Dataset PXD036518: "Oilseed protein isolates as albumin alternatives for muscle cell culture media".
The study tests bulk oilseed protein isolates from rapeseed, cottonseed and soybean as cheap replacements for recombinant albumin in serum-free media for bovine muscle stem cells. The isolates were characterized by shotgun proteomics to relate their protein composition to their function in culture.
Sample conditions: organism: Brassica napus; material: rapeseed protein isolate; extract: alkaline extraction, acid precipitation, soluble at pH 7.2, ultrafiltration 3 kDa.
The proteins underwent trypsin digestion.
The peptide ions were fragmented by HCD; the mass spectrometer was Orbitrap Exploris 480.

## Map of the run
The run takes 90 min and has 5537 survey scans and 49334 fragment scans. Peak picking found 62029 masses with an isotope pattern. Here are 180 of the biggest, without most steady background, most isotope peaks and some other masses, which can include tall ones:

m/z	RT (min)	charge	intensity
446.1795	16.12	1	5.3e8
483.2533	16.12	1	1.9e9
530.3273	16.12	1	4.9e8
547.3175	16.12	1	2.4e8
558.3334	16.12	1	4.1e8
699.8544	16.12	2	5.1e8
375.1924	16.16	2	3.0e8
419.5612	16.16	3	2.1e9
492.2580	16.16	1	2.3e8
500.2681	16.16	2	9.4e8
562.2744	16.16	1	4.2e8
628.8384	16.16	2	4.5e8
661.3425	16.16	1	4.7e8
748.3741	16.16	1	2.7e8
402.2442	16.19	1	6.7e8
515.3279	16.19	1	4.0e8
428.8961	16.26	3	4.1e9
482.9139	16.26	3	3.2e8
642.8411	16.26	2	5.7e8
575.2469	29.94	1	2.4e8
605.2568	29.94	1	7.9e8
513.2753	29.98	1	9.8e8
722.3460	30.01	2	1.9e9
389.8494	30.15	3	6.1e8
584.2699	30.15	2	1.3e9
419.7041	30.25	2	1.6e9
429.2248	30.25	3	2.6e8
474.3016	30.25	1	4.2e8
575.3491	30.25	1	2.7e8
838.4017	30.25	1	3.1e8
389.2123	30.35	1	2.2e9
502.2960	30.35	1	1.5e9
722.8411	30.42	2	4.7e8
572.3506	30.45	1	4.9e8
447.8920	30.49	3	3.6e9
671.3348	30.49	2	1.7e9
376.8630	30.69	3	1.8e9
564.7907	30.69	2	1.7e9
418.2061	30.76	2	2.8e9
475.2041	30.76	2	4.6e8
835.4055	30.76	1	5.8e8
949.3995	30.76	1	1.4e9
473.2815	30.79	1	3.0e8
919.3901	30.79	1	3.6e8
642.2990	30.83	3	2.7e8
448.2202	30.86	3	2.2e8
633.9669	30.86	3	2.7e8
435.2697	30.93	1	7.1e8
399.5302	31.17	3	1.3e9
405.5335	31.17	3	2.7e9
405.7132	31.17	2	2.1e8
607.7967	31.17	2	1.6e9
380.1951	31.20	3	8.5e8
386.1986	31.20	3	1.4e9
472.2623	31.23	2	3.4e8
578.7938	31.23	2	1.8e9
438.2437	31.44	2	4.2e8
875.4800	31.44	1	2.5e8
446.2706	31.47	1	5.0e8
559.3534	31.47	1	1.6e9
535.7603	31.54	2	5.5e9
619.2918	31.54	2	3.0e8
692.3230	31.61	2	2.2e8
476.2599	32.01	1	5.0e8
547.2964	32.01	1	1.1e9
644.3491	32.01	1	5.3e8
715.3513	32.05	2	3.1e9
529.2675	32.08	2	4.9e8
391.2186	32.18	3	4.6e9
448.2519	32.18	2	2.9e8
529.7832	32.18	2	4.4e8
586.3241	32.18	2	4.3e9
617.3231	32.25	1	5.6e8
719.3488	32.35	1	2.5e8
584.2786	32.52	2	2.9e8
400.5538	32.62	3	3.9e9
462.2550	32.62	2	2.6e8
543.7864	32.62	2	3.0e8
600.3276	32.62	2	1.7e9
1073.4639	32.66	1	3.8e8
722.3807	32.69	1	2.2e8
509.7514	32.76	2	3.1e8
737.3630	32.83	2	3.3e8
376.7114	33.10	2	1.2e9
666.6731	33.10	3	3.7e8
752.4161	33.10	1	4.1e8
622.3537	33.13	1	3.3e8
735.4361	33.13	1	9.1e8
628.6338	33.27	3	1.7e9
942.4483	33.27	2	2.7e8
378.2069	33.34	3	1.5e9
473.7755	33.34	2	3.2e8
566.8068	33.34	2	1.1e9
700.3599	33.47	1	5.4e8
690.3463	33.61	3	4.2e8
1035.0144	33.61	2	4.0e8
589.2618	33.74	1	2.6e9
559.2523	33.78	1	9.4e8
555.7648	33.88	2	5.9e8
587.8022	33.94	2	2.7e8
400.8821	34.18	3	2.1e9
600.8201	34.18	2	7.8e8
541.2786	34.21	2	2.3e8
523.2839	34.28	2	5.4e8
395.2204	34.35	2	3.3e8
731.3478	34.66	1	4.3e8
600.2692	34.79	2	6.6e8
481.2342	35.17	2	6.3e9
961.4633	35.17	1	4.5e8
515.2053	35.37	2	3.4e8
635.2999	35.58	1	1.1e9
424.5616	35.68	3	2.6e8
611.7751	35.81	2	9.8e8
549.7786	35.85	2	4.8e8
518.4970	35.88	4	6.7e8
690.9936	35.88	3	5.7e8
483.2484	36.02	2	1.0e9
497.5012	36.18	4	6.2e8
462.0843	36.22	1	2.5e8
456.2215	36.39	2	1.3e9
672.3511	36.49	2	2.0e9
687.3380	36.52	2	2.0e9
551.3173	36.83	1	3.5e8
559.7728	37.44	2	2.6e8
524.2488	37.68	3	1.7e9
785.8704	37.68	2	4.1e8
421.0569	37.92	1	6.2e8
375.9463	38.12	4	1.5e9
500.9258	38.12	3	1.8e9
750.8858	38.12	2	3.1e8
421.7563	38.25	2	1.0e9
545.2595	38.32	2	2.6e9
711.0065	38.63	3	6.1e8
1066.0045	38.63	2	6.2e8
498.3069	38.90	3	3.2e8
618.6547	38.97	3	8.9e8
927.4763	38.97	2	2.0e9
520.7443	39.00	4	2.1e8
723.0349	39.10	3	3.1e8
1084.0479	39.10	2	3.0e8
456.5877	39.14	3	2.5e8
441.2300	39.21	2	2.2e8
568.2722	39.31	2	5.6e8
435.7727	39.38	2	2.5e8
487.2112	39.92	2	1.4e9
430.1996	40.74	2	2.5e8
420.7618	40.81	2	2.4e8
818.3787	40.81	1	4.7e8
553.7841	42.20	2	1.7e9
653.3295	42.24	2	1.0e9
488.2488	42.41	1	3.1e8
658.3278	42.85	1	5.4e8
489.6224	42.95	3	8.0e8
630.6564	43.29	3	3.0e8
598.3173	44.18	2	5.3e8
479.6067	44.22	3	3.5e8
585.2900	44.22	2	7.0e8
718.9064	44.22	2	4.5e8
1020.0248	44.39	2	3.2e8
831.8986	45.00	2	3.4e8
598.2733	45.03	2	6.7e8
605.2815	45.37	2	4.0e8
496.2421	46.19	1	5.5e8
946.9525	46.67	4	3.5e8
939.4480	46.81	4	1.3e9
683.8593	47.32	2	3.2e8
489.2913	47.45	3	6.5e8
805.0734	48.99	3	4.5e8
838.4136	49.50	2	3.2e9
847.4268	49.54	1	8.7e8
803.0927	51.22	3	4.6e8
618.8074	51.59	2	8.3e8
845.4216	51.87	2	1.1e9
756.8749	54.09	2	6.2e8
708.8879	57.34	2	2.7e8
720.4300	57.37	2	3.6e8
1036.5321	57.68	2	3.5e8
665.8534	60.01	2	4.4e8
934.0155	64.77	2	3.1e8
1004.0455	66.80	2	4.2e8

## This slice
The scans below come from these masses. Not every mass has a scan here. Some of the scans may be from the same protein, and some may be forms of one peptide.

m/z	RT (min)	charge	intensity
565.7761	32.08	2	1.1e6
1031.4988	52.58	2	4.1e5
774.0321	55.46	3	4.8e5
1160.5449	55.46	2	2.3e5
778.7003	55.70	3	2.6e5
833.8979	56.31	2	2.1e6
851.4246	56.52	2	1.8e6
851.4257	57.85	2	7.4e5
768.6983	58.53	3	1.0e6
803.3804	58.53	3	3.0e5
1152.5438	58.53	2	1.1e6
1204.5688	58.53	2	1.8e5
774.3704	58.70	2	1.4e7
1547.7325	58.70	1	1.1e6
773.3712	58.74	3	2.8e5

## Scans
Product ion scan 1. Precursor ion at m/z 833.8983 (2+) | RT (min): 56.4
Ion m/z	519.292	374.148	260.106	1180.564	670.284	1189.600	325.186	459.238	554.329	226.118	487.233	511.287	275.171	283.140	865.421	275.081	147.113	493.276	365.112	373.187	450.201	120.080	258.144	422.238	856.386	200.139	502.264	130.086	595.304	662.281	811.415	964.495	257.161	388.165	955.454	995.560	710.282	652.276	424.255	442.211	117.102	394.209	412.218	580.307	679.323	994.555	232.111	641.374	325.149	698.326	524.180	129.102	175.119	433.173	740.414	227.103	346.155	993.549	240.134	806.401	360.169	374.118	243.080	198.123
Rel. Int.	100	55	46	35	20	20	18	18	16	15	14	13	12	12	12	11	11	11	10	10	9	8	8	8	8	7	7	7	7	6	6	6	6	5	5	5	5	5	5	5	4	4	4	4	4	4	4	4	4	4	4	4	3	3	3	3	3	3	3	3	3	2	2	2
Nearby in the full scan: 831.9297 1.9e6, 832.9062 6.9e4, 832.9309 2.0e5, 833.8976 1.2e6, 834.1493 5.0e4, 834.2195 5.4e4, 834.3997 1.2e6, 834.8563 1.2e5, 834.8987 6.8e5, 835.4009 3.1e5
Peak identities:
y_1 +K: 147.113
y_2 +Q: 275.171
y_3 +F: 422.238
y_4 +P: 519.292
y_5 +C[Trioxidation]: 670.284
y_7 +SV: 856.386
y_8 +V: 955.454
y_10 +PQ: 1180.564
b_2 +VC[Carbamidomethyl]: 260.106
b_3 +N: 374.148
b_4 +I: 487.233
b_7 +PQV: 811.415
y_1-H2O: 129.102
y_1-NH3: 130.086
y_2-H2O: 257.161
y_2-NH3: 258.144
y_4-NH3: 502.264
a_2: 232.111
a_3: 346.155
a_4: 459.238
internal-PQ-CO: 198.123
internal-PQ: 226.118
internal-C[Carbamidomethyl]N: 275.081
internal-NIP: 325.186
internal-PFQ: 373.187
internal-C[Carbamidomethyl]NI: 388.165
internal-PQVS: 412.218
internal-PQVSV: 511.287
internal-C[Trioxidation]PFQ: 524.180
internal-PQVSVC[Trioxidation]: 662.281
immonium F: 120.080
Shortlist: {"VC[Carbamidomethyl]NIPQVSVC[Trioxidation]PFQK": 0.90}
Source protein: Napin (NAP1, P17333) (or a close relative)

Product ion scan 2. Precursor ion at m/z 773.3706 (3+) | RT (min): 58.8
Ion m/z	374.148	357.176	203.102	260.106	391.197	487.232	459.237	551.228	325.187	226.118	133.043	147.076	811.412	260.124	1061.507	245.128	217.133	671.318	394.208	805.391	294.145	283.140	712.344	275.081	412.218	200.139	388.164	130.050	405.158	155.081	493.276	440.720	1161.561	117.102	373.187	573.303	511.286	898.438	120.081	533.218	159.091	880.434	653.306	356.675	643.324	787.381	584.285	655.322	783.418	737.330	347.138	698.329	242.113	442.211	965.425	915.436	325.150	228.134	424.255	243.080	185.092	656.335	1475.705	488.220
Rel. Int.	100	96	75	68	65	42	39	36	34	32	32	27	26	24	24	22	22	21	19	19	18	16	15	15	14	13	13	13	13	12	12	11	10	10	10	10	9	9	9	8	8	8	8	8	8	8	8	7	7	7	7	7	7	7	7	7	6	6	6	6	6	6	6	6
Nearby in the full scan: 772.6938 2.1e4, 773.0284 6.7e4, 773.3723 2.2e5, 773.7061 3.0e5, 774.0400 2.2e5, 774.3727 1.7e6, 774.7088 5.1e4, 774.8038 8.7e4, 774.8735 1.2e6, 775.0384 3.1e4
Compared with scan 1, this peptide measures about 651.31 Da heavier. Shared peaks include that scan's b_2, b_3, b_4 and b_7.
Peak identities:
y_2 +PS: 203.102
y_3 +G: 260.124
y_4 +P: 357.176
y_5 +M: 488.220
y_10: 1161.561
b_2 +VC[Carbamidomethyl]: 260.106
b_3 +N: 374.148
b_4 +I: 487.232
b_5 +P: 584.285
b_6 +Q: 712.344
b_7 +V: 811.412
b_8 +S: 898.438
y_2-H2O: 185.092
y_3-H2O: 242.113
b_8-H2O: 880.434
a_4: 459.237
a_7: 783.418
internal-PG: 155.081
internal-NI-CO: 200.139
internal-PF-CO: 217.133
internal-PQ: 226.118
internal-NI: 228.134
internal-PF: 245.128
internal-C[Carbamidomethyl]N: 275.081
internal-NIP: 325.187
internal-SVC[Carbamidomethyl]: 347.138
internal-PFQ: 373.187
internal-C[Carbamidomethyl]NI: 388.164
internal-C[Carbamidomethyl]PF: 405.158
internal-PQVS: 412.218
internal-PQVSV: 511.286
internal-C[Carbamidomethyl]PFQ: 533.218
internal-PFQK[Lactyl]: 573.303
internal-PQVSVC[Carbamidomethyl]: 671.318
internal-PFQK[Lactyl]TM: 805.391
immonium F: 120.081
immonium C(cam): 133.043
Shortlist: {"VC[Carbamidomethyl]NIPQVSVC[Carbamidomethyl]PFQK[Lactyl]TMPGPS": 0.75}
Source protein: Napin (NAP1, P17333) (or a close relative), if the peptide is right

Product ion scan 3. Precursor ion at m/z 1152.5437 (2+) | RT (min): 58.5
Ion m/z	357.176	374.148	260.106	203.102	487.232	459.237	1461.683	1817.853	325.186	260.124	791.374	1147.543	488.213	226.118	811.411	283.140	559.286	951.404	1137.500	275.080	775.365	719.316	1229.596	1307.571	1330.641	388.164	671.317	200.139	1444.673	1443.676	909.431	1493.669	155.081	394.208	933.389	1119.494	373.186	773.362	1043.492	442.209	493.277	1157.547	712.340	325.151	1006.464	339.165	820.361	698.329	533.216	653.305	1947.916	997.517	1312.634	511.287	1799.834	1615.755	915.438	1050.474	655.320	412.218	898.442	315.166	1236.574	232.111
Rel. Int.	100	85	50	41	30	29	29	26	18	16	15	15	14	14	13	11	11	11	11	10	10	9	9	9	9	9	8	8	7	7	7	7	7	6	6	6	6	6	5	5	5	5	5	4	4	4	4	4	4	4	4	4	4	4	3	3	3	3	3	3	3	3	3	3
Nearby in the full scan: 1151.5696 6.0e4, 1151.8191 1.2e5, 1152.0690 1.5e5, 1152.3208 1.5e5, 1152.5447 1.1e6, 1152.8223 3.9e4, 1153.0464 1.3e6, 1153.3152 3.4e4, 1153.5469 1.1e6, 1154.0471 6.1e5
Compared with scan 1, this peptide measures about 637.29 Da heavier. The peaks in common include scan 1's b_2, b_3, b_4 and b_7. Shifted by that mass: scan 1's y_5 to 1307.571 (y_11 here), y_7 to 1493.669 (y_13 here), y_10 to 1817.853 (y_16 here).
Peak identities:
y_2 +PS: 203.102
y_3 +G: 260.124
y_4 +P: 357.176
y_5 +M: 488.213
y_7 +K[Carboxymethyl]T: 775.365
y_10 +PFQ: 1147.543
y_11 +C[Carbamidomethyl]: 1307.571
y_13 +SV: 1493.669
y_16 +PQV: 1817.853
y_16^2: 909.431
b_2 +VC[Carbamidomethyl]: 260.106
b_3 +N: 374.148
b_4 +I: 487.232
b_6 +PQ: 712.340
b_7 +V: 811.411
b_8 +S: 898.442
b_9 +V: 997.517
b_10 +C[Carbamidomethyl]: 1157.547
b_16: 1947.916
y_4-H2O: 339.165
b_11-H2O: 1236.574
b_15-NH3: 1799.834
a_2: 232.111
a_4: 459.237
internal-PG: 155.081
internal-PQ: 226.118
internal-C[Carbamidomethyl]N: 275.080
internal-QK[Carboxymethyl]: 315.166
internal-NIP: 325.186
internal-PFQ: 373.186
internal-C[Carbamidomethyl]NI: 388.164
internal-PQVS: 412.218
internal-PQVSV: 511.287
internal-C[Carbamidomethyl]PFQ: 533.216
internal-PFQK[Carboxymethyl]: 559.286
internal-PQVSVC[Carbamidomethyl]: 671.317
internal-PFQK[Carboxymethyl]TM: 791.374
Shortlist: {"VC[Carbamidomethyl]NIPQVSVC[Carbamidomethyl]PFQK[Carboxymethyl]TMPGPS": 0.75}
Source protein: Napin (NAP1, P17333) (or a close relative), if the peptide is right

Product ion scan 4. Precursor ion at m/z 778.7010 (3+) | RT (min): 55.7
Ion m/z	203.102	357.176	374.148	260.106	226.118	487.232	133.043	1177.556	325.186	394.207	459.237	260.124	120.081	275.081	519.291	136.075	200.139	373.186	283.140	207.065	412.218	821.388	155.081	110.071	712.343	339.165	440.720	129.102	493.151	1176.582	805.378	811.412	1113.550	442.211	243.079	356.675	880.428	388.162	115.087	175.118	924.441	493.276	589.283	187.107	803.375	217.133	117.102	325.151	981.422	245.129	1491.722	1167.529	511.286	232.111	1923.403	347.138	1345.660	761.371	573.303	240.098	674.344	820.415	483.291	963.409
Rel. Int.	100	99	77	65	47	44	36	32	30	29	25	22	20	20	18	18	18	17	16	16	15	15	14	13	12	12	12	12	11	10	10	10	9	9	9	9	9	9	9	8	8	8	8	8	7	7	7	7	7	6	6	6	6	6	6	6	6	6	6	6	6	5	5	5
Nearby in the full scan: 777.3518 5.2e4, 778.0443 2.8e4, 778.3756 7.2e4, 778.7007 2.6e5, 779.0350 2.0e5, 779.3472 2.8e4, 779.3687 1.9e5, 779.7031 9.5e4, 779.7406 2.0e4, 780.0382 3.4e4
Peak identities:
y_2 +PS: 203.102
y_3 +G: 260.124
y_4 +P: 357.176
y_7 +K[Lactyl]TM[Oxidation]: 805.378
y_10 +PFQ: 1177.556
y_10^2: 589.283
y_16^2: 924.441
b_2 +VC[Carbamidomethyl]: 260.106
b_3 +N: 374.148
b_4 +I: 487.232
b_6 +PQ: 712.343
b_7 +V: 811.412
y_4-H2O: 339.165
y_10-CH4SO: 1113.550
b_8-H2O: 880.428
a_2: 232.111
a_4: 459.237
internal-PG: 155.081
internal-VS: 187.107
internal-PF-CO: 217.133
internal-PQ: 226.118
internal-PF: 245.129
internal-C[Carbamidomethyl]N: 275.081
internal-NIP: 325.186
internal-SVC[Carbamidomethyl]: 347.138
internal-PFQ: 373.186
internal-C[Carbamidomethyl]NI: 388.162
internal-PQVS: 412.218
internal-PQVSV: 511.286
internal-PFQK[Lactyl]: 573.303
internal-PFQK[Lactyl]TM[Oxidation]: 821.388
immonium F: 120.081
immonium C(cam): 133.043
Shortlist: {"VC[Carbamidomethyl]NIPQVSVC[Carbamidomethyl]PFQK[Lactyl]TM[Oxidation]PGPS": 0.30}
Source protein: Napin (NAP1, P17333) (or a close relative), if the peptide is right

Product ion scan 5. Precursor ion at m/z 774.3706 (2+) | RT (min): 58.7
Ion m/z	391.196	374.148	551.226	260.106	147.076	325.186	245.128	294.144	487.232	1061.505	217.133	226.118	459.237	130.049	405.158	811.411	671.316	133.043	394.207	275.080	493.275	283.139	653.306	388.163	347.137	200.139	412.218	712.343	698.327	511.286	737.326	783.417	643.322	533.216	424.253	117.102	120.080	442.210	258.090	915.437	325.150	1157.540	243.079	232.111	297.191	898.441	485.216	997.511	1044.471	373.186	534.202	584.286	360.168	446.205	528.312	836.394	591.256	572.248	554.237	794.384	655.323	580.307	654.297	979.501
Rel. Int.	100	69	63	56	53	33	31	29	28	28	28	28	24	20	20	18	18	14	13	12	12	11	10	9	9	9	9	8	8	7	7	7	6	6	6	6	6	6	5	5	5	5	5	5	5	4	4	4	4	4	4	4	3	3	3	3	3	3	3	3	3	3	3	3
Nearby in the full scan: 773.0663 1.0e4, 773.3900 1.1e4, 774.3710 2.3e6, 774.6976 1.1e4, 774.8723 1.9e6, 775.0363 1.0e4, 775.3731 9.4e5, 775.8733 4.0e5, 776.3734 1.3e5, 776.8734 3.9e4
Compared with scan 1, this peptide measures about 119.06 Da lighter. Shared peaks include that scan's b_2, b_3, b_4 and b_7. Moved by the same mass: that scan's y_5 to 551.226 (y_4 here), y_7 to 737.326 (y_6 here), y_8 to 836.394 (y_7 here), y_10 to 1061.505 (y_9 here).
Peak identities:
y_1 +Q: 147.076
y_2 +F: 294.144
y_3 +P: 391.196
y_4 +C[Carbamidomethyl]: 551.226
y_6 +SV: 737.326
y_7 +V: 836.394
y_9 +PQ: 1061.505
b_2 +VC[Carbamidomethyl]: 260.106
b_3 +N: 374.148
b_4 +I: 487.232
b_5 +P: 584.286
b_6 +Q: 712.343
b_7 +V: 811.411
b_8 +S: 898.441
b_9 +V: 997.511
b_10 +C[Carbamidomethyl]: 1157.540
y_1-NH3: 130.049
y_3-H2O: 373.186
y_4-H2O: 533.216
y_4-NH3: 534.202
y_9-NH3: 1044.471
b_7-NH3: 794.384
b_9-H2O: 979.501
a_2: 232.111
a_4: 459.237
a_7: 783.417
internal-PF-CO: 217.133
internal-PQ: 226.118
internal-PF: 245.128
internal-C[Carbamidomethyl]P: 258.090
internal-C[Carbamidomethyl]N: 275.080
internal-NIP: 325.186
internal-SVC[Carbamidomethyl]: 347.137
internal-C[Carbamidomethyl]NI: 388.163
internal-C[Carbamidomethyl]PF: 405.158
internal-PQVS: 412.218
internal-VSVC[Carbamidomethyl]: 446.205
internal-C[Carbamidomethyl]NIP: 485.216
internal-PQVSV: 511.286
internal-PQVSVC[Carbamidomethyl]: 671.316
immonium F: 120.080
immonium C(cam): 133.043
Shortlist: {"VC[Carbamidomethyl]NIPQVSVC[Carbamidomethyl]PFQ": 0.99}
Source protein: Napin (NAP1, P17333) (or a close relative)

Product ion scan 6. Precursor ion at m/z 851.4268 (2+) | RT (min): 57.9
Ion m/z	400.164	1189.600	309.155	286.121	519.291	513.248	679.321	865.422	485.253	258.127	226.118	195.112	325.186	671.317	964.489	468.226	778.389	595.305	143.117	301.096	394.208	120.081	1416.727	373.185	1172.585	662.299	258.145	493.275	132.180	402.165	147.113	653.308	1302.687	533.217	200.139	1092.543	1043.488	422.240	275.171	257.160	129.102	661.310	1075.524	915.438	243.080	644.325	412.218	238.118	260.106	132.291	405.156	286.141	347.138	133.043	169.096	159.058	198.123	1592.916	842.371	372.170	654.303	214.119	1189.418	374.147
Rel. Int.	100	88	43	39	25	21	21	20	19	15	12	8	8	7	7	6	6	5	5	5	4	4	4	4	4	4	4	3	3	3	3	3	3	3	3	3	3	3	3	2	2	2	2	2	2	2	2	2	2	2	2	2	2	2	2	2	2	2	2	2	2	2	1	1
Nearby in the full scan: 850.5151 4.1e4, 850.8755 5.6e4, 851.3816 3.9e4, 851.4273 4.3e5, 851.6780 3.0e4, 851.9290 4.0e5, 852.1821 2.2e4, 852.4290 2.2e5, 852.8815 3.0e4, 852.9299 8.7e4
Relative to scan 1, the neutral mass is about 35.06 Da heavier. Recurring here: that scan's y_1, y_2, y_3 and y_4.
Peak identities:
y_1 +K: 147.113
y_2 +Q: 275.171
y_3 +F: 422.240
y_4 +P: 519.291
y_5 +C[Carbamidomethyl]: 679.321
y_6 +V: 778.389
y_7 +S: 865.422
y_8 +V: 964.489
y_9 +Q: 1092.543
y_10 +P: 1189.600
y_10^2: 595.305
y_11 +I: 1302.687
y_12 +N: 1416.727
b_2 +[Delta:H(2)C(2)]-VC[Carbamidomethyl]: 286.121
b_3 +N: 400.164
b_4 +I: 513.248
y_1-H2O: 129.102
y_2-H2O: 257.160
y_2-NH3: 258.145
y_5-NH3: 662.299
y_9-NH3: 1075.524
y_10-NH3: 1172.585
a_2: 258.127
a_3: 372.170
a_4: 485.253
internal-PQ-CO: 198.123
internal-PQ: 226.118
internal-VC[Carbamidomethyl]: 260.106
internal-NIP: 325.186
internal-SVC[Carbamidomethyl]: 347.138
internal-PFQ: 373.185
internal-C[Carbamidomethyl]PF: 405.156
internal-PQVS: 412.218
internal-C[Carbamidomethyl]PFQ: 533.217
internal-PQVSVC[Carbamidomethyl]: 671.317
immonium F: 120.081
immonium C(cam): 133.043
Shortlist: {"[Delta:H(2)C(2)]-VC[Carbamidomethyl]NIPQVSVC[Carbamidomethyl]PFQK": 0.90}
Source protein: Napin (NAP1, P17333) (or a close relative)

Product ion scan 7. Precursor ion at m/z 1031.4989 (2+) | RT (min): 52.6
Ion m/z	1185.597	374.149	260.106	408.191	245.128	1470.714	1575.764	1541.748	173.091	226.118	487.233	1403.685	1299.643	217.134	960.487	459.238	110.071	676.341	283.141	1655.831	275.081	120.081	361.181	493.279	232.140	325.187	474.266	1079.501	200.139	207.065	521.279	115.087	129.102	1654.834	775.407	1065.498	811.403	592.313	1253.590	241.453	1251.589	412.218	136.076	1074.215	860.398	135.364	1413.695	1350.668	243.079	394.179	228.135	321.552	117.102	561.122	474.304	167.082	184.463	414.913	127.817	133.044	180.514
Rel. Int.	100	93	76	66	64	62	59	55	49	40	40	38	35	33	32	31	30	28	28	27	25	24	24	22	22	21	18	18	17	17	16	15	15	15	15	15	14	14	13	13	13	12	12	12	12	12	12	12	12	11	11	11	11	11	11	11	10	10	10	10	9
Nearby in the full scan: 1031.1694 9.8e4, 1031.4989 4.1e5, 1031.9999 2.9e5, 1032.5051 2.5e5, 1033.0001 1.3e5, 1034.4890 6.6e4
Relative to scan 5, the neutral mass is about 514.26 Da heavier. Shared peaks include that scan's b_2, b_3, b_4 and b_7. Moved by the same mass: scan 5's y_4 to 1065.498 (y_9 here), y_6 to 1251.589 (y_11 here), y_7 to 1350.668 (y_12 here), y_9 to 1575.764 (y_14 here).
Peak identities:
y_2 +PG: 173.091
y_9: 1065.498
y_11 +SV: 1251.589
y_12 +V: 1350.668
y_14 +PQ: 1575.764
b_2 +VC[Carbamidomethyl]: 260.106
b_3 +N: 374.149
b_4 +I: 487.233
b_7 +PQV: 811.403
a_4: 459.238
internal-NIP: 325.187
internal-PQVS: 412.218
immonium F: 120.081
immonium C(cam): 133.044
Shortlist: {"VC[Carbamidomethyl]NIPQVSVC[Carbamidomethyl]PFQKTMPG": 0.90}
Source protein: Napin (NAP1, P17333) (or a close relative)

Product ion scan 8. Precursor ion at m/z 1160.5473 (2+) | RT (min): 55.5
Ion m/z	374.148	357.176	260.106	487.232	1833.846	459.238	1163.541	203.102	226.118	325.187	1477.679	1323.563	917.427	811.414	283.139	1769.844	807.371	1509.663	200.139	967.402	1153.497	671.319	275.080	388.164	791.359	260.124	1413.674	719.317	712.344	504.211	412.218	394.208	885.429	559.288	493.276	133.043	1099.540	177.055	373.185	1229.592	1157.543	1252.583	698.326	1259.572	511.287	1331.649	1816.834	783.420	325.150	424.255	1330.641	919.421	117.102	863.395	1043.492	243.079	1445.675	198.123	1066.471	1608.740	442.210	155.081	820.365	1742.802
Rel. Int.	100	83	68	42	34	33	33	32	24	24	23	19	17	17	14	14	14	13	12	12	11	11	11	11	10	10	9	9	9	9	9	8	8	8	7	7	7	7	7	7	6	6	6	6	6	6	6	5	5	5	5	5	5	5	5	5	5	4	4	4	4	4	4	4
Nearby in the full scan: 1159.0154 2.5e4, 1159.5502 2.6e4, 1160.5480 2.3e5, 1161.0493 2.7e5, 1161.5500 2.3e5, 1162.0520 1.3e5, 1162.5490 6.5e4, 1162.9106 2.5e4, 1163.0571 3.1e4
Compared with scan 7, the neutral mass is about 258.10 Da heavier. Recurring here: that scan's b_2, b_3, b_4 and b_7. Shifted by that mass: that scan's y_11 to 1509.663 (y_13 here), y_12 to 1608.740 (y_14 here), y_14 to 1833.846 (y_16 here).
Peak identities:
y_2 +PS: 203.102
y_3 +G: 260.124
y_4 +P: 357.176
y_5 +M[Oxidation]: 504.211
y_7 +K[Carboxymethyl]T: 791.359
y_8 +Q: 919.421
y_10 +PF: 1163.541
y_11 +C[Carbamidomethyl]: 1323.563
y_13 +SV: 1509.663
y_14 +V: 1608.740
y_16 +PQ: 1833.846
y_16^2: 917.427
b_2 +VC[Carbamidomethyl]: 260.106
b_3 +N: 374.148
b_4 +I: 487.232
b_6 +PQ: 712.344
b_7 +V: 811.414
b_10 +SVC[Carbamidomethyl]: 1157.543
y_10-CH4SO: 1099.540
y_11-CH4SO: 1259.572
y_13-CH4SO: 1445.675
y_16-CH4SO: 1769.844
y_16-NH3: 1816.834
y_16-CH4SO^2: 885.429
a_4: 459.238
a_7: 783.420
internal-PG: 155.081
internal-PQ-CO: 198.123
internal-PQ: 226.118
internal-C[Carbamidomethyl]N: 275.080
internal-NIP: 325.187
internal-PFQ: 373.185
internal-C[Carbamidomethyl]NI: 388.164
internal-PQVS: 412.218
internal-PQVSV: 511.287
internal-PFQK[Carboxymethyl]: 559.288
internal-PQVSVC[Carbamidomethyl]: 671.319
internal-PFQK[Carboxymethyl]TM[Oxidation]: 807.371
immonium C(cam): 133.043
Shortlist: {"VC[Carbamidomethyl]NIPQVSVC[Carbamidomethyl]PFQK[Carboxymethyl]TM[Oxidation]PGPS": 0.75}
Source protein: Napin (NAP1, P17333) (or a close relative), if the peptide is right

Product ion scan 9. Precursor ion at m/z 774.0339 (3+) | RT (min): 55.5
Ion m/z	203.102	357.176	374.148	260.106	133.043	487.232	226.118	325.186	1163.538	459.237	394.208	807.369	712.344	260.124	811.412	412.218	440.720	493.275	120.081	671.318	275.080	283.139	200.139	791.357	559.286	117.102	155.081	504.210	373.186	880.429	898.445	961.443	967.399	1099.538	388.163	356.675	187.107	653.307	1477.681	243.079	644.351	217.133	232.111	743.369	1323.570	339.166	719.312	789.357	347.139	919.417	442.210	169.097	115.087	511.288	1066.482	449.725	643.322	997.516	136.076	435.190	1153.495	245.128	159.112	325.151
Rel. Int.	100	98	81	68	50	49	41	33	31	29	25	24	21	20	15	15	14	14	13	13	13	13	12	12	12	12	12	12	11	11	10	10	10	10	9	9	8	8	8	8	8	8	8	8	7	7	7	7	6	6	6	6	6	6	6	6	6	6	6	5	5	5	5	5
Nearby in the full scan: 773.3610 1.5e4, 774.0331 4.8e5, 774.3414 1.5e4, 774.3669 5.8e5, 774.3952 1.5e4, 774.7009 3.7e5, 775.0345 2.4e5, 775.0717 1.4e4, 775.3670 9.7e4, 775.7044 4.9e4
Compared with scan 7, the neutral mass is about 258.10 Da heavier. Shared peaks include that scan's b_2, b_3, b_4 and b_7. Shifted by that mass: scan 7's y_9 to 1323.570 (y_11 here).
Peak identities:
y_2 +PS: 203.102
y_3 +G: 260.124
y_4 +P: 357.176
y_5 +M[Oxidation]: 504.210
y_7 +K[Carboxymethyl]T: 791.357
y_8 +Q: 919.417
y_9 +F: 1066.482
y_10 +P: 1163.538
y_11 +C[Carbamidomethyl]: 1323.570
b_2 +VC[Carbamidomethyl]: 260.106
b_3 +N: 374.148
b_4 +I: 487.232
b_6 +PQ: 712.344
b_7 +V: 811.412
b_8 +S: 898.445
b_9 +V: 997.516
y_4-H2O: 339.166
y_10-CH4SO: 1099.538
b_8-H2O: 880.429
a_2: 232.111
a_4: 459.237
internal-PG: 155.081
internal-VS-CO: 159.112
internal-VS-H2O: 169.097
internal-VS: 187.107
internal-PF-CO: 217.133
internal-PQ: 226.118
internal-PF: 245.128
internal-C[Carbamidomethyl]N: 275.080
internal-NIP: 325.186
internal-SVC[Carbamidomethyl]: 347.139
internal-PFQ: 373.186
internal-C[Carbamidomethyl]NI: 388.163
internal-PQVS: 412.218
internal-K[Carboxymethyl]TM[Oxidation]: 435.190
internal-PQVSV: 511.288
internal-PFQK[Carboxymethyl]: 559.286
internal-PQVSVC[Carbamidomethyl]: 671.318
internal-PFQK[Carboxymethyl]TM[Oxidation]: 807.369
immonium F: 120.081
immonium C(cam): 133.043
Shortlist: {"VC[Carbamidomethyl]NIPQVSVC[Carbamidomethyl]PFQK[Carboxymethyl]TM[Oxidation]PGPS": 0.75}
Source protein: Napin (NAP1, P17333) (or a close relative), if the peptide is right

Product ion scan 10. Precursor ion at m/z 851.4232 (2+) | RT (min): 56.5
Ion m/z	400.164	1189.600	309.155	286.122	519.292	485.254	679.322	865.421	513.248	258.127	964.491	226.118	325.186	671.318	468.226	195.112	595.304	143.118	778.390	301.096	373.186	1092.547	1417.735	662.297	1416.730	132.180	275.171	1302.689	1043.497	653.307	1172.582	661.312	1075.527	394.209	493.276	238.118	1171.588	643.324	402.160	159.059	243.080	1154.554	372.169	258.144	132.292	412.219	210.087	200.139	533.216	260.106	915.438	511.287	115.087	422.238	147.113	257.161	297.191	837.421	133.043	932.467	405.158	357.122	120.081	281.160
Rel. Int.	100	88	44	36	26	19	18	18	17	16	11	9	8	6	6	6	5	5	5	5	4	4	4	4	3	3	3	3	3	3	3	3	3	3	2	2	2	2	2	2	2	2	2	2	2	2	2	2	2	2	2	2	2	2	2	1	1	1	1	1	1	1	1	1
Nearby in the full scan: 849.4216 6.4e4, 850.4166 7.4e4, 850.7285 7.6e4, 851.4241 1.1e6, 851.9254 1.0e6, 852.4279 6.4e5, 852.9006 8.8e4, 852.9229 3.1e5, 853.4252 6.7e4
Same precursor as scan 6. Shared peaks include scan 6's y_6, y_7, y_8, y_9, y_10, y_10^2, y_11 and y_12.
Peak identities:
y_1 +K: 147.113
y_2 +Q: 275.171
y_3 +F: 422.238
y_4 +P: 519.292
y_5 +C[Carbamidomethyl]: 679.322
y_6 +V: 778.390
y_7 +S: 865.421
y_8 +V: 964.491
y_9 +Q: 1092.547
y_10 +P: 1189.600
y_10^2: 595.304
y_11 +I: 1302.689
y_12 +N: 1416.730
b_2 +[Delta:H(2)C(2)]-VC[Carbamidomethyl]: 286.122
b_3 +N: 400.164
b_4 +I: 513.248
b_7 +PQV: 837.421
y_2-H2O: 257.161
y_2-NH3: 258.144
y_5-NH3: 662.297
y_9-NH3: 1075.527
y_10-H2O: 1171.588
y_10-NH3: 1172.582
a_2: 258.127
a_3: 372.169
a_4: 485.254
internal-PQ: 226.118
internal-VC[Carbamidomethyl]: 260.106
internal-NIP: 325.186
internal-PFQ: 373.186
internal-C[Carbamidomethyl]PF: 405.158
internal-PQVS: 412.219
internal-PQVSV: 511.287
internal-C[Carbamidomethyl]PFQ: 533.216
internal-PQVSVC[Carbamidomethyl]: 671.318
immonium F: 120.081
immonium C(cam): 133.043
y_12 M+1: 1417.735
Shortlist: {"[Delta:H(2)C(2)]-VC[Carbamidomethyl]NIPQVSVC[Carbamidomethyl]PFQK": 0.90}
Source protein: Napin (NAP1, P17333) (or a close relative)

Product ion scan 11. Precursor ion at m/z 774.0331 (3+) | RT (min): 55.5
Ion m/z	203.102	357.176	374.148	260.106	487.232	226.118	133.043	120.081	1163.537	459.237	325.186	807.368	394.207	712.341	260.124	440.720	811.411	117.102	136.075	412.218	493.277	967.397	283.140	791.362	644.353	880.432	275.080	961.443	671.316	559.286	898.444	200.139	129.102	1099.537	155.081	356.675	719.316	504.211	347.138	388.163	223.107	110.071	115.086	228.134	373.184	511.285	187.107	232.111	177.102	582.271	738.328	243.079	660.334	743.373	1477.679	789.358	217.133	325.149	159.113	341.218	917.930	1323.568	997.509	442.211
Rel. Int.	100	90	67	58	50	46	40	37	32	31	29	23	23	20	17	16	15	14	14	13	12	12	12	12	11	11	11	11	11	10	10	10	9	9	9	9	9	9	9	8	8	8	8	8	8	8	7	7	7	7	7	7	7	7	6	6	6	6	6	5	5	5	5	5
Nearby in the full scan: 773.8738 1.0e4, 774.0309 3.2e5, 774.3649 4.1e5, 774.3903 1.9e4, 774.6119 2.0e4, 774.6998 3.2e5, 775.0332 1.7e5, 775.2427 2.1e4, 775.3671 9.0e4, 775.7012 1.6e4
Against scan 7, the neutral mass is about 258.09 Da heavier. Shared peaks include scan 7's b_2, b_3, b_4 and b_7. Shifted by that mass: that scan's y_9 to 1323.568 (y_11 here).
Peak identities:
y_2 +PS: 203.102
y_3 +G: 260.124
y_4 +P: 357.176
y_5 +M[Oxidation]: 504.211
y_7 +K[Carboxymethyl]T: 791.362
y_10 +PFQ: 1163.537
y_10^2: 582.271
y_11 +C[Carbamidomethyl]: 1323.568
b_2 +VC[Carbamidomethyl]: 260.106
b_3 +N: 374.148
b_4 +I: 487.232
b_6 +PQ: 712.341
b_7 +V: 811.411
b_8 +S: 898.444
b_9 +V: 997.509
y_10-CH4SO: 1099.537
b_8-H2O: 880.432
a_2: 232.111
a_4: 459.237
internal-PG: 155.081
internal-VS-CO: 159.113
internal-VS: 187.107
internal-NI-CO: 200.139
internal-PQ: 226.118
internal-NI: 228.134
internal-C[Carbamidomethyl]N: 275.080
internal-NIP: 325.186
internal-SVC[Carbamidomethyl]: 347.138
internal-PFQ: 373.184
internal-C[Carbamidomethyl]NI: 388.163
internal-PQVS: 412.218
internal-PQVSV: 511.285
internal-PFQK[Carboxymethyl]: 559.286
internal-PFQK[Carboxymethyl]T: 660.334
internal-PQVSVC[Carbamidomethyl]: 671.316
internal-PFQK[Carboxymethyl]TM[Oxidation]: 807.368
immonium F: 120.081
immonium C(cam): 133.043
Shortlist: {"VC[Carbamidomethyl]NIPQVSVC[Carbamidomethyl]PFQK[Carboxymethyl]TM[Oxidation]PGPS": 0.70}
Source protein: Napin (NAP1, P17333) (or a close relative), if the peptide is right

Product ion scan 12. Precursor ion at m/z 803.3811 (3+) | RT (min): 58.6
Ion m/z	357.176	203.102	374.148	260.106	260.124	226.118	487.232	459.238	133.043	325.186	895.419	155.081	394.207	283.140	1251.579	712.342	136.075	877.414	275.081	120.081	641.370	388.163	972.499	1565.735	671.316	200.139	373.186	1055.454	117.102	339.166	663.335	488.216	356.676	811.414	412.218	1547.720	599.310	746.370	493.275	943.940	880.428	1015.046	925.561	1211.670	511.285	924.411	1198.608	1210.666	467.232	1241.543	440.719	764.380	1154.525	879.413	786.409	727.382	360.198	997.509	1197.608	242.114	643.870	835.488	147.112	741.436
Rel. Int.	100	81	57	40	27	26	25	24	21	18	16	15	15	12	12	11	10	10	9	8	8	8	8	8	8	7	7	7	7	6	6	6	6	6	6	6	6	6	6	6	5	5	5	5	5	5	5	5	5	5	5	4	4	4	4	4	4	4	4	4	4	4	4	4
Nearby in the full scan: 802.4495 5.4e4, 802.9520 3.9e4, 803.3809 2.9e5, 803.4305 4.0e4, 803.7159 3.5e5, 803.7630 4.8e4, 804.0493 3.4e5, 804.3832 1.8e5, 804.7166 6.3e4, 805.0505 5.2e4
Relative to scan 7, this peptide measures about 346.14 Da heavier. The peaks in common include scan 7's b_2, b_3, b_4 and b_7.
Peak identities:
y_2 +PS: 203.102
y_3 +G: 260.124
y_4 +P: 357.176
y_5 +M: 488.216
y_7 +K[Hex]T: 879.413
y_9 +FQ: 1154.525
y_10 +P: 1251.579
b_2 +VC[Carbamidomethyl]: 260.106
b_3 +N: 374.148
b_4 +I: 487.232
b_6 +PQ: 712.342
b_7 +V: 811.414
b_9 +SV: 997.509
y_3-H2O: 242.114
y_4-H2O: 339.166
b_8-H2O: 880.428
a_4: 459.238
internal-PG: 155.081
internal-PQ: 226.118
internal-C[Carbamidomethyl]N: 275.081
internal-NIP: 325.186
internal-PFQ: 373.186
internal-C[Carbamidomethyl]NI: 388.163
internal-PQVS: 412.218
internal-PQVSV: 511.285
internal-PFQK[Hex]: 663.335
internal-PQVSVC[Carbamidomethyl]: 671.316
internal-PFQK[Hex]T: 764.380
internal-PFQK[Hex]TM: 895.419
immonium F: 120.081
immonium C(cam): 133.043
Shortlist: {"VC[Carbamidomethyl]NIPQVSVC[Carbamidomethyl]PFQK[Hex]TMPGPS": 0.85}
Source protein: Napin (NAP1, P17333) (or a close relative)

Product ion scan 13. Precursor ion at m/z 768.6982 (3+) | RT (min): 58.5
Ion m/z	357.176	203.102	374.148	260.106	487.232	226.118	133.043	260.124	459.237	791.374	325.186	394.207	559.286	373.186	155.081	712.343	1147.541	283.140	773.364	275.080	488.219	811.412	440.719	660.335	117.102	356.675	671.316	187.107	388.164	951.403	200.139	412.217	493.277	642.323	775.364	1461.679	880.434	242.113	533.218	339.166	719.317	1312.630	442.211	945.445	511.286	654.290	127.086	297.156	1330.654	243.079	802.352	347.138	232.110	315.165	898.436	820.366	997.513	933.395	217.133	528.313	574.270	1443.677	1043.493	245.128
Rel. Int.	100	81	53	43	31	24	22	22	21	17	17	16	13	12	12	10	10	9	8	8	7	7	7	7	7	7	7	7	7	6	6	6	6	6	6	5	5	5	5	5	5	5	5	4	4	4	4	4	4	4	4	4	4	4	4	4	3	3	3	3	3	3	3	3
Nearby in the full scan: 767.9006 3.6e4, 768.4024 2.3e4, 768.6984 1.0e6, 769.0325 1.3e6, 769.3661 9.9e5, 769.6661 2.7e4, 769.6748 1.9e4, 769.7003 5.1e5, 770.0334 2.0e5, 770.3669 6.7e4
Against scan 12, the neutral mass is about 104.05 Da lighter. The peaks in common include that scan's b_4, b_6, b_7, b_9, y_2, y_3, y_4 and y_5. Shifted by that mass: that scan's y_7 to 775.364, y_10 to 1147.541.
Peak identities:
y_2 +PS: 203.102
y_3 +G: 260.124
y_4 +P: 357.176
y_5 +M: 488.219
y_7 +K[Carboxymethyl]T: 775.364
y_10 +PFQ: 1147.541
y_10^2: 574.270
y_11^2 +C[Carbamidomethyl]: 654.290
b_2 +VC[Carbamidomethyl]: 260.106
b_3 +N: 374.148
b_4 +I: 487.232
b_6 +PQ: 712.343
b_7 +V: 811.412
b_8 +S: 898.436
b_9 +V: 997.513
y_3-H2O: 242.113
y_4-H2O: 339.166
b_8-H2O: 880.434
a_2: 232.110
a_4: 459.237
internal-PG-CO: 127.086
internal-PG: 155.081
internal-VS: 187.107
internal-PF-CO: 217.133
internal-PQ: 226.118
internal-PF: 245.128
internal-C[Carbamidomethyl]N: 275.080
internal-QK[Carboxymethyl]: 315.165
internal-NIP: 325.186
internal-SVC[Carbamidomethyl]: 347.138
internal-PFQ: 373.186
internal-C[Carbamidomethyl]NI: 388.164
internal-PQVS: 412.217
internal-PQVSV: 511.286
internal-C[Carbamidomethyl]PFQ: 533.218
internal-PFQK[Carboxymethyl]: 559.286
internal-PFQK[Carboxymethyl]T: 660.335
internal-PQVSVC[Carbamidomethyl]: 671.316
internal-PFQK[Carboxymethyl]TM: 791.374
immonium C(cam): 133.043
Shortlist: {"VC[Carbamidomethyl]NIPQVSVC[Carbamidomethyl]PFQK[Carboxymethyl]TMPGPS": 0.75}
Source protein: Napin (NAP1, P17333) (or a close relative), if the peptide is right

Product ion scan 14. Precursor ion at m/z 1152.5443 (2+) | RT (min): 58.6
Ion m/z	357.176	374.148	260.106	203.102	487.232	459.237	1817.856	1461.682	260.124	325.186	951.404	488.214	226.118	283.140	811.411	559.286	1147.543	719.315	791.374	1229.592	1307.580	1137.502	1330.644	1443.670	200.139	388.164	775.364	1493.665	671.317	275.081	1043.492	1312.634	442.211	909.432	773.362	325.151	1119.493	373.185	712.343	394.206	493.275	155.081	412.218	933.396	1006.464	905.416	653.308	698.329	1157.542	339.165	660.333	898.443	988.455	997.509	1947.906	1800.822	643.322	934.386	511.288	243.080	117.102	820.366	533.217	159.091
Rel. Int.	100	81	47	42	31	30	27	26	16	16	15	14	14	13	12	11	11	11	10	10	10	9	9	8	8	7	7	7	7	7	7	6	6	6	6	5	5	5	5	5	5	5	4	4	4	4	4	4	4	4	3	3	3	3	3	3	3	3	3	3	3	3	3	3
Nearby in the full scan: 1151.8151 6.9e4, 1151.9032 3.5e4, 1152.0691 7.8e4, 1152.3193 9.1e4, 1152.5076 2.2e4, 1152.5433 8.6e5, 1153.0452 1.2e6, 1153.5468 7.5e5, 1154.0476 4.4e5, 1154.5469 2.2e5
Compared with scan 12, the neutral mass is about 104.05 Da lighter. Shared peaks include scan 12's b_4, b_6, b_7, b_9, y_2, y_3, y_4 and y_5. Shifted by that mass: scan 12's y_7 to 775.364, y_10 to 1147.543.
Peak identities:
y_2 +PS: 203.102
y_3 +G: 260.124
y_4 +P: 357.176
y_5 +M: 488.214
y_7 +K[Carboxymethyl]T: 775.364
y_10 +PFQ: 1147.543
y_11 +C[Carbamidomethyl]: 1307.580
y_13 +SV: 1493.665
y_16 +PQV: 1817.856
y_16^2: 909.432
b_2 +VC[Carbamidomethyl]: 260.106
b_3 +N: 374.148
b_4 +I: 487.232
b_6 +PQ: 712.343
b_7 +V: 811.411
b_8 +S: 898.443
b_9 +V: 997.509
b_10 +C[Carbamidomethyl]: 1157.542
b_16: 1947.906
y_4-H2O: 339.165
y_16-NH3: 1800.822
a_4: 459.237
internal-PG: 155.081
internal-PQ: 226.118
internal-C[Carbamidomethyl]N: 275.081
internal-NIP: 325.186
internal-PFQ: 373.185
internal-C[Carbamidomethyl]NI: 388.164
internal-PQVS: 412.218
internal-PQVSV: 511.288
internal-C[Carbamidomethyl]PFQ: 533.217
internal-PFQK[Carboxymethyl]: 559.286
internal-PFQK[Carboxymethyl]T: 660.333
internal-PQVSVC[Carbamidomethyl]: 671.317
internal-PFQK[Carboxymethyl]TM: 791.374
Shortlist: {"VC[Carbamidomethyl]NIPQVSVC[Carbamidomethyl]PFQK[Carboxymethyl]TMPGPS": 0.75}
Source protein: Napin (NAP1, P17333) (or a close relative), if the peptide is right

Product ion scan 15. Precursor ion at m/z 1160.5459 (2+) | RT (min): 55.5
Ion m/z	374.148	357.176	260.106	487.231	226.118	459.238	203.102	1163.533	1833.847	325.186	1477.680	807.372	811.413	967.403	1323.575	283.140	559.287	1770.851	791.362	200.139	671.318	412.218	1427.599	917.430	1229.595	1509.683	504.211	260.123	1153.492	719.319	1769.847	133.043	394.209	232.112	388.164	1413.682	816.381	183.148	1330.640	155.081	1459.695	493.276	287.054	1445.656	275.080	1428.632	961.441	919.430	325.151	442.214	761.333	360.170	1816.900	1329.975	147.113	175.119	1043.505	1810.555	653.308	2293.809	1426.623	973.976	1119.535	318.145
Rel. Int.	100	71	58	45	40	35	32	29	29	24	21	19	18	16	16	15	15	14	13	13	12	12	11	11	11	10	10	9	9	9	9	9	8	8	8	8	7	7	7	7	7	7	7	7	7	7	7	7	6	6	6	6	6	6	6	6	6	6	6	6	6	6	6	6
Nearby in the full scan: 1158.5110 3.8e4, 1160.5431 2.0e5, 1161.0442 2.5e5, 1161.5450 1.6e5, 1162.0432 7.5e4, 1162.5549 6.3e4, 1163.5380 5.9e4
Against scan 12, the neutral mass is about 88.04 Da lighter. Recurring here: that scan's b_2, b_3, b_4, b_7, y_2, y_3 and y_4. Moved by the same mass: scan 12's y_7 to 791.362, y_10 to 1163.533.
Peak identities:
y_2 +PS: 203.102
y_3 +G: 260.123
y_4 +P: 357.176
y_5 +M[Oxidation]: 504.211
y_7 +K[Carboxymethyl]T: 791.362
y_8 +Q: 919.430
y_10 +PF: 1163.533
y_11 +C[Carbamidomethyl]: 1323.575
y_13 +SV: 1509.683
y_16 +PQV: 1833.847
y_16^2: 917.430
y_17^2 +I: 973.976
b_2 +VC[Carbamidomethyl]: 260.106
b_3 +N: 374.148
b_4 +I: 487.231
b_7 +PQV: 811.413
b_15: 1816.900
y_16-CH4SO: 1769.847
a_2: 232.112
a_4: 459.238
internal-PG: 155.081
internal-PQ: 226.118
internal-C[Carbamidomethyl]N: 275.080
internal-NIP: 325.186
internal-C[Carbamidomethyl]NI: 388.164
internal-PQVS: 412.218
internal-PFQK[Carboxymethyl]: 559.287
internal-PQVSVC[Carbamidomethyl]: 671.318
internal-PFQK[Carboxymethyl]TM[Oxidation]: 807.372
immonium C(cam): 133.043
y_16-CH4SO M+1: 1770.851
Shortlist: {"VC[Carbamidomethyl]NIPQVSVC[Carbamidomethyl]PFQK[Carboxymethyl]TM[Oxidation]PGPS": 0.75}
Source protein: Napin (NAP1, P17333) (or a close relative), if the peptide is right

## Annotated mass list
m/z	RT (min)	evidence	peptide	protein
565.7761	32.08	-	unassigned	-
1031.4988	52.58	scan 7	VC[Carbamidomethyl]NIPQVSVC[Carbamidomethyl]PFQKTMPG	NAP1 (or a close relative)
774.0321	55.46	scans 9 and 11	VC[Carbamidomethyl]NIPQVSVC[Carbamidomethyl]PFQK[Carboxymethyl]TM[Oxidation]PGPS (uncertain)	NAP1 (or a close relative), if the peptide is right
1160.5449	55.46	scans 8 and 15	VC[Carbamidomethyl]NIPQVSVC[Carbamidomethyl]PFQK[Carboxymethyl]TM[Oxidation]PGPS (uncertain)	NAP1 (or a close relative), if the peptide is right
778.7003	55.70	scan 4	VC[Carbamidomethyl]NIPQVSVC[Carbamidomethyl]PFQK[Lactyl]TM[Oxidation]PGPS (only a guess)	NAP1 (or a close relative), if the peptide is right
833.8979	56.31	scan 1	VC[Carbamidomethyl]NIPQVSVC[Trioxidation]PFQK	NAP1 (or a close relative)
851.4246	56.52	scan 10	[Delta:H(2)C(2)]-VC[Carbamidomethyl]NIPQVSVC[Carbamidomethyl]PFQK	NAP1 (or a close relative)
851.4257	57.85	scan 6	[Delta:H(2)C(2)]-VC[Carbamidomethyl]NIPQVSVC[Carbamidomethyl]PFQK	NAP1 (or a close relative)
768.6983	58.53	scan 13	VC[Carbamidomethyl]NIPQVSVC[Carbamidomethyl]PFQK[Carboxymethyl]TMPGPS (uncertain)	NAP1 (or a close relative), if the peptide is right
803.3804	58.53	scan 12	VC[Carbamidomethyl]NIPQVSVC[Carbamidomethyl]PFQK[Hex]TMPGPS	NAP1 (or a close relative)
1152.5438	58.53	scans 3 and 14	VC[Carbamidomethyl]NIPQVSVC[Carbamidomethyl]PFQK[Carboxymethyl]TMPGPS (uncertain)	NAP1 (or a close relative), if the peptide is right
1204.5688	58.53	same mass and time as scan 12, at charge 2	VC[Carbamidomethyl]NIPQVSVC[Carbamidomethyl]PFQK[Hex]TMPGPS	NAP1 (or a close relative)
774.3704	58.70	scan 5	VC[Carbamidomethyl]NIPQVSVC[Carbamidomethyl]PFQ	NAP1 (or a close relative)
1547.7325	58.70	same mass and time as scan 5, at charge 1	VC[Carbamidomethyl]NIPQVSVC[Carbamidomethyl]PFQ	NAP1 (or a close relative)
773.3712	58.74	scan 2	VC[Carbamidomethyl]NIPQVSVC[Carbamidomethyl]PFQK[Lactyl]TMPGPS (uncertain)	NAP1 (or a close relative), if the peptide is right

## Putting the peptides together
- Scans 1, 5, 6, 7, 10 and 12: 4 peptides of Napin (NAP1, P17333). These scans cover residues 160-179 of its 180 residues. Each could also come from a close relative. Scans 2, 3, 4, 8, 9, 11, 13, 14 and 15 may belong here too.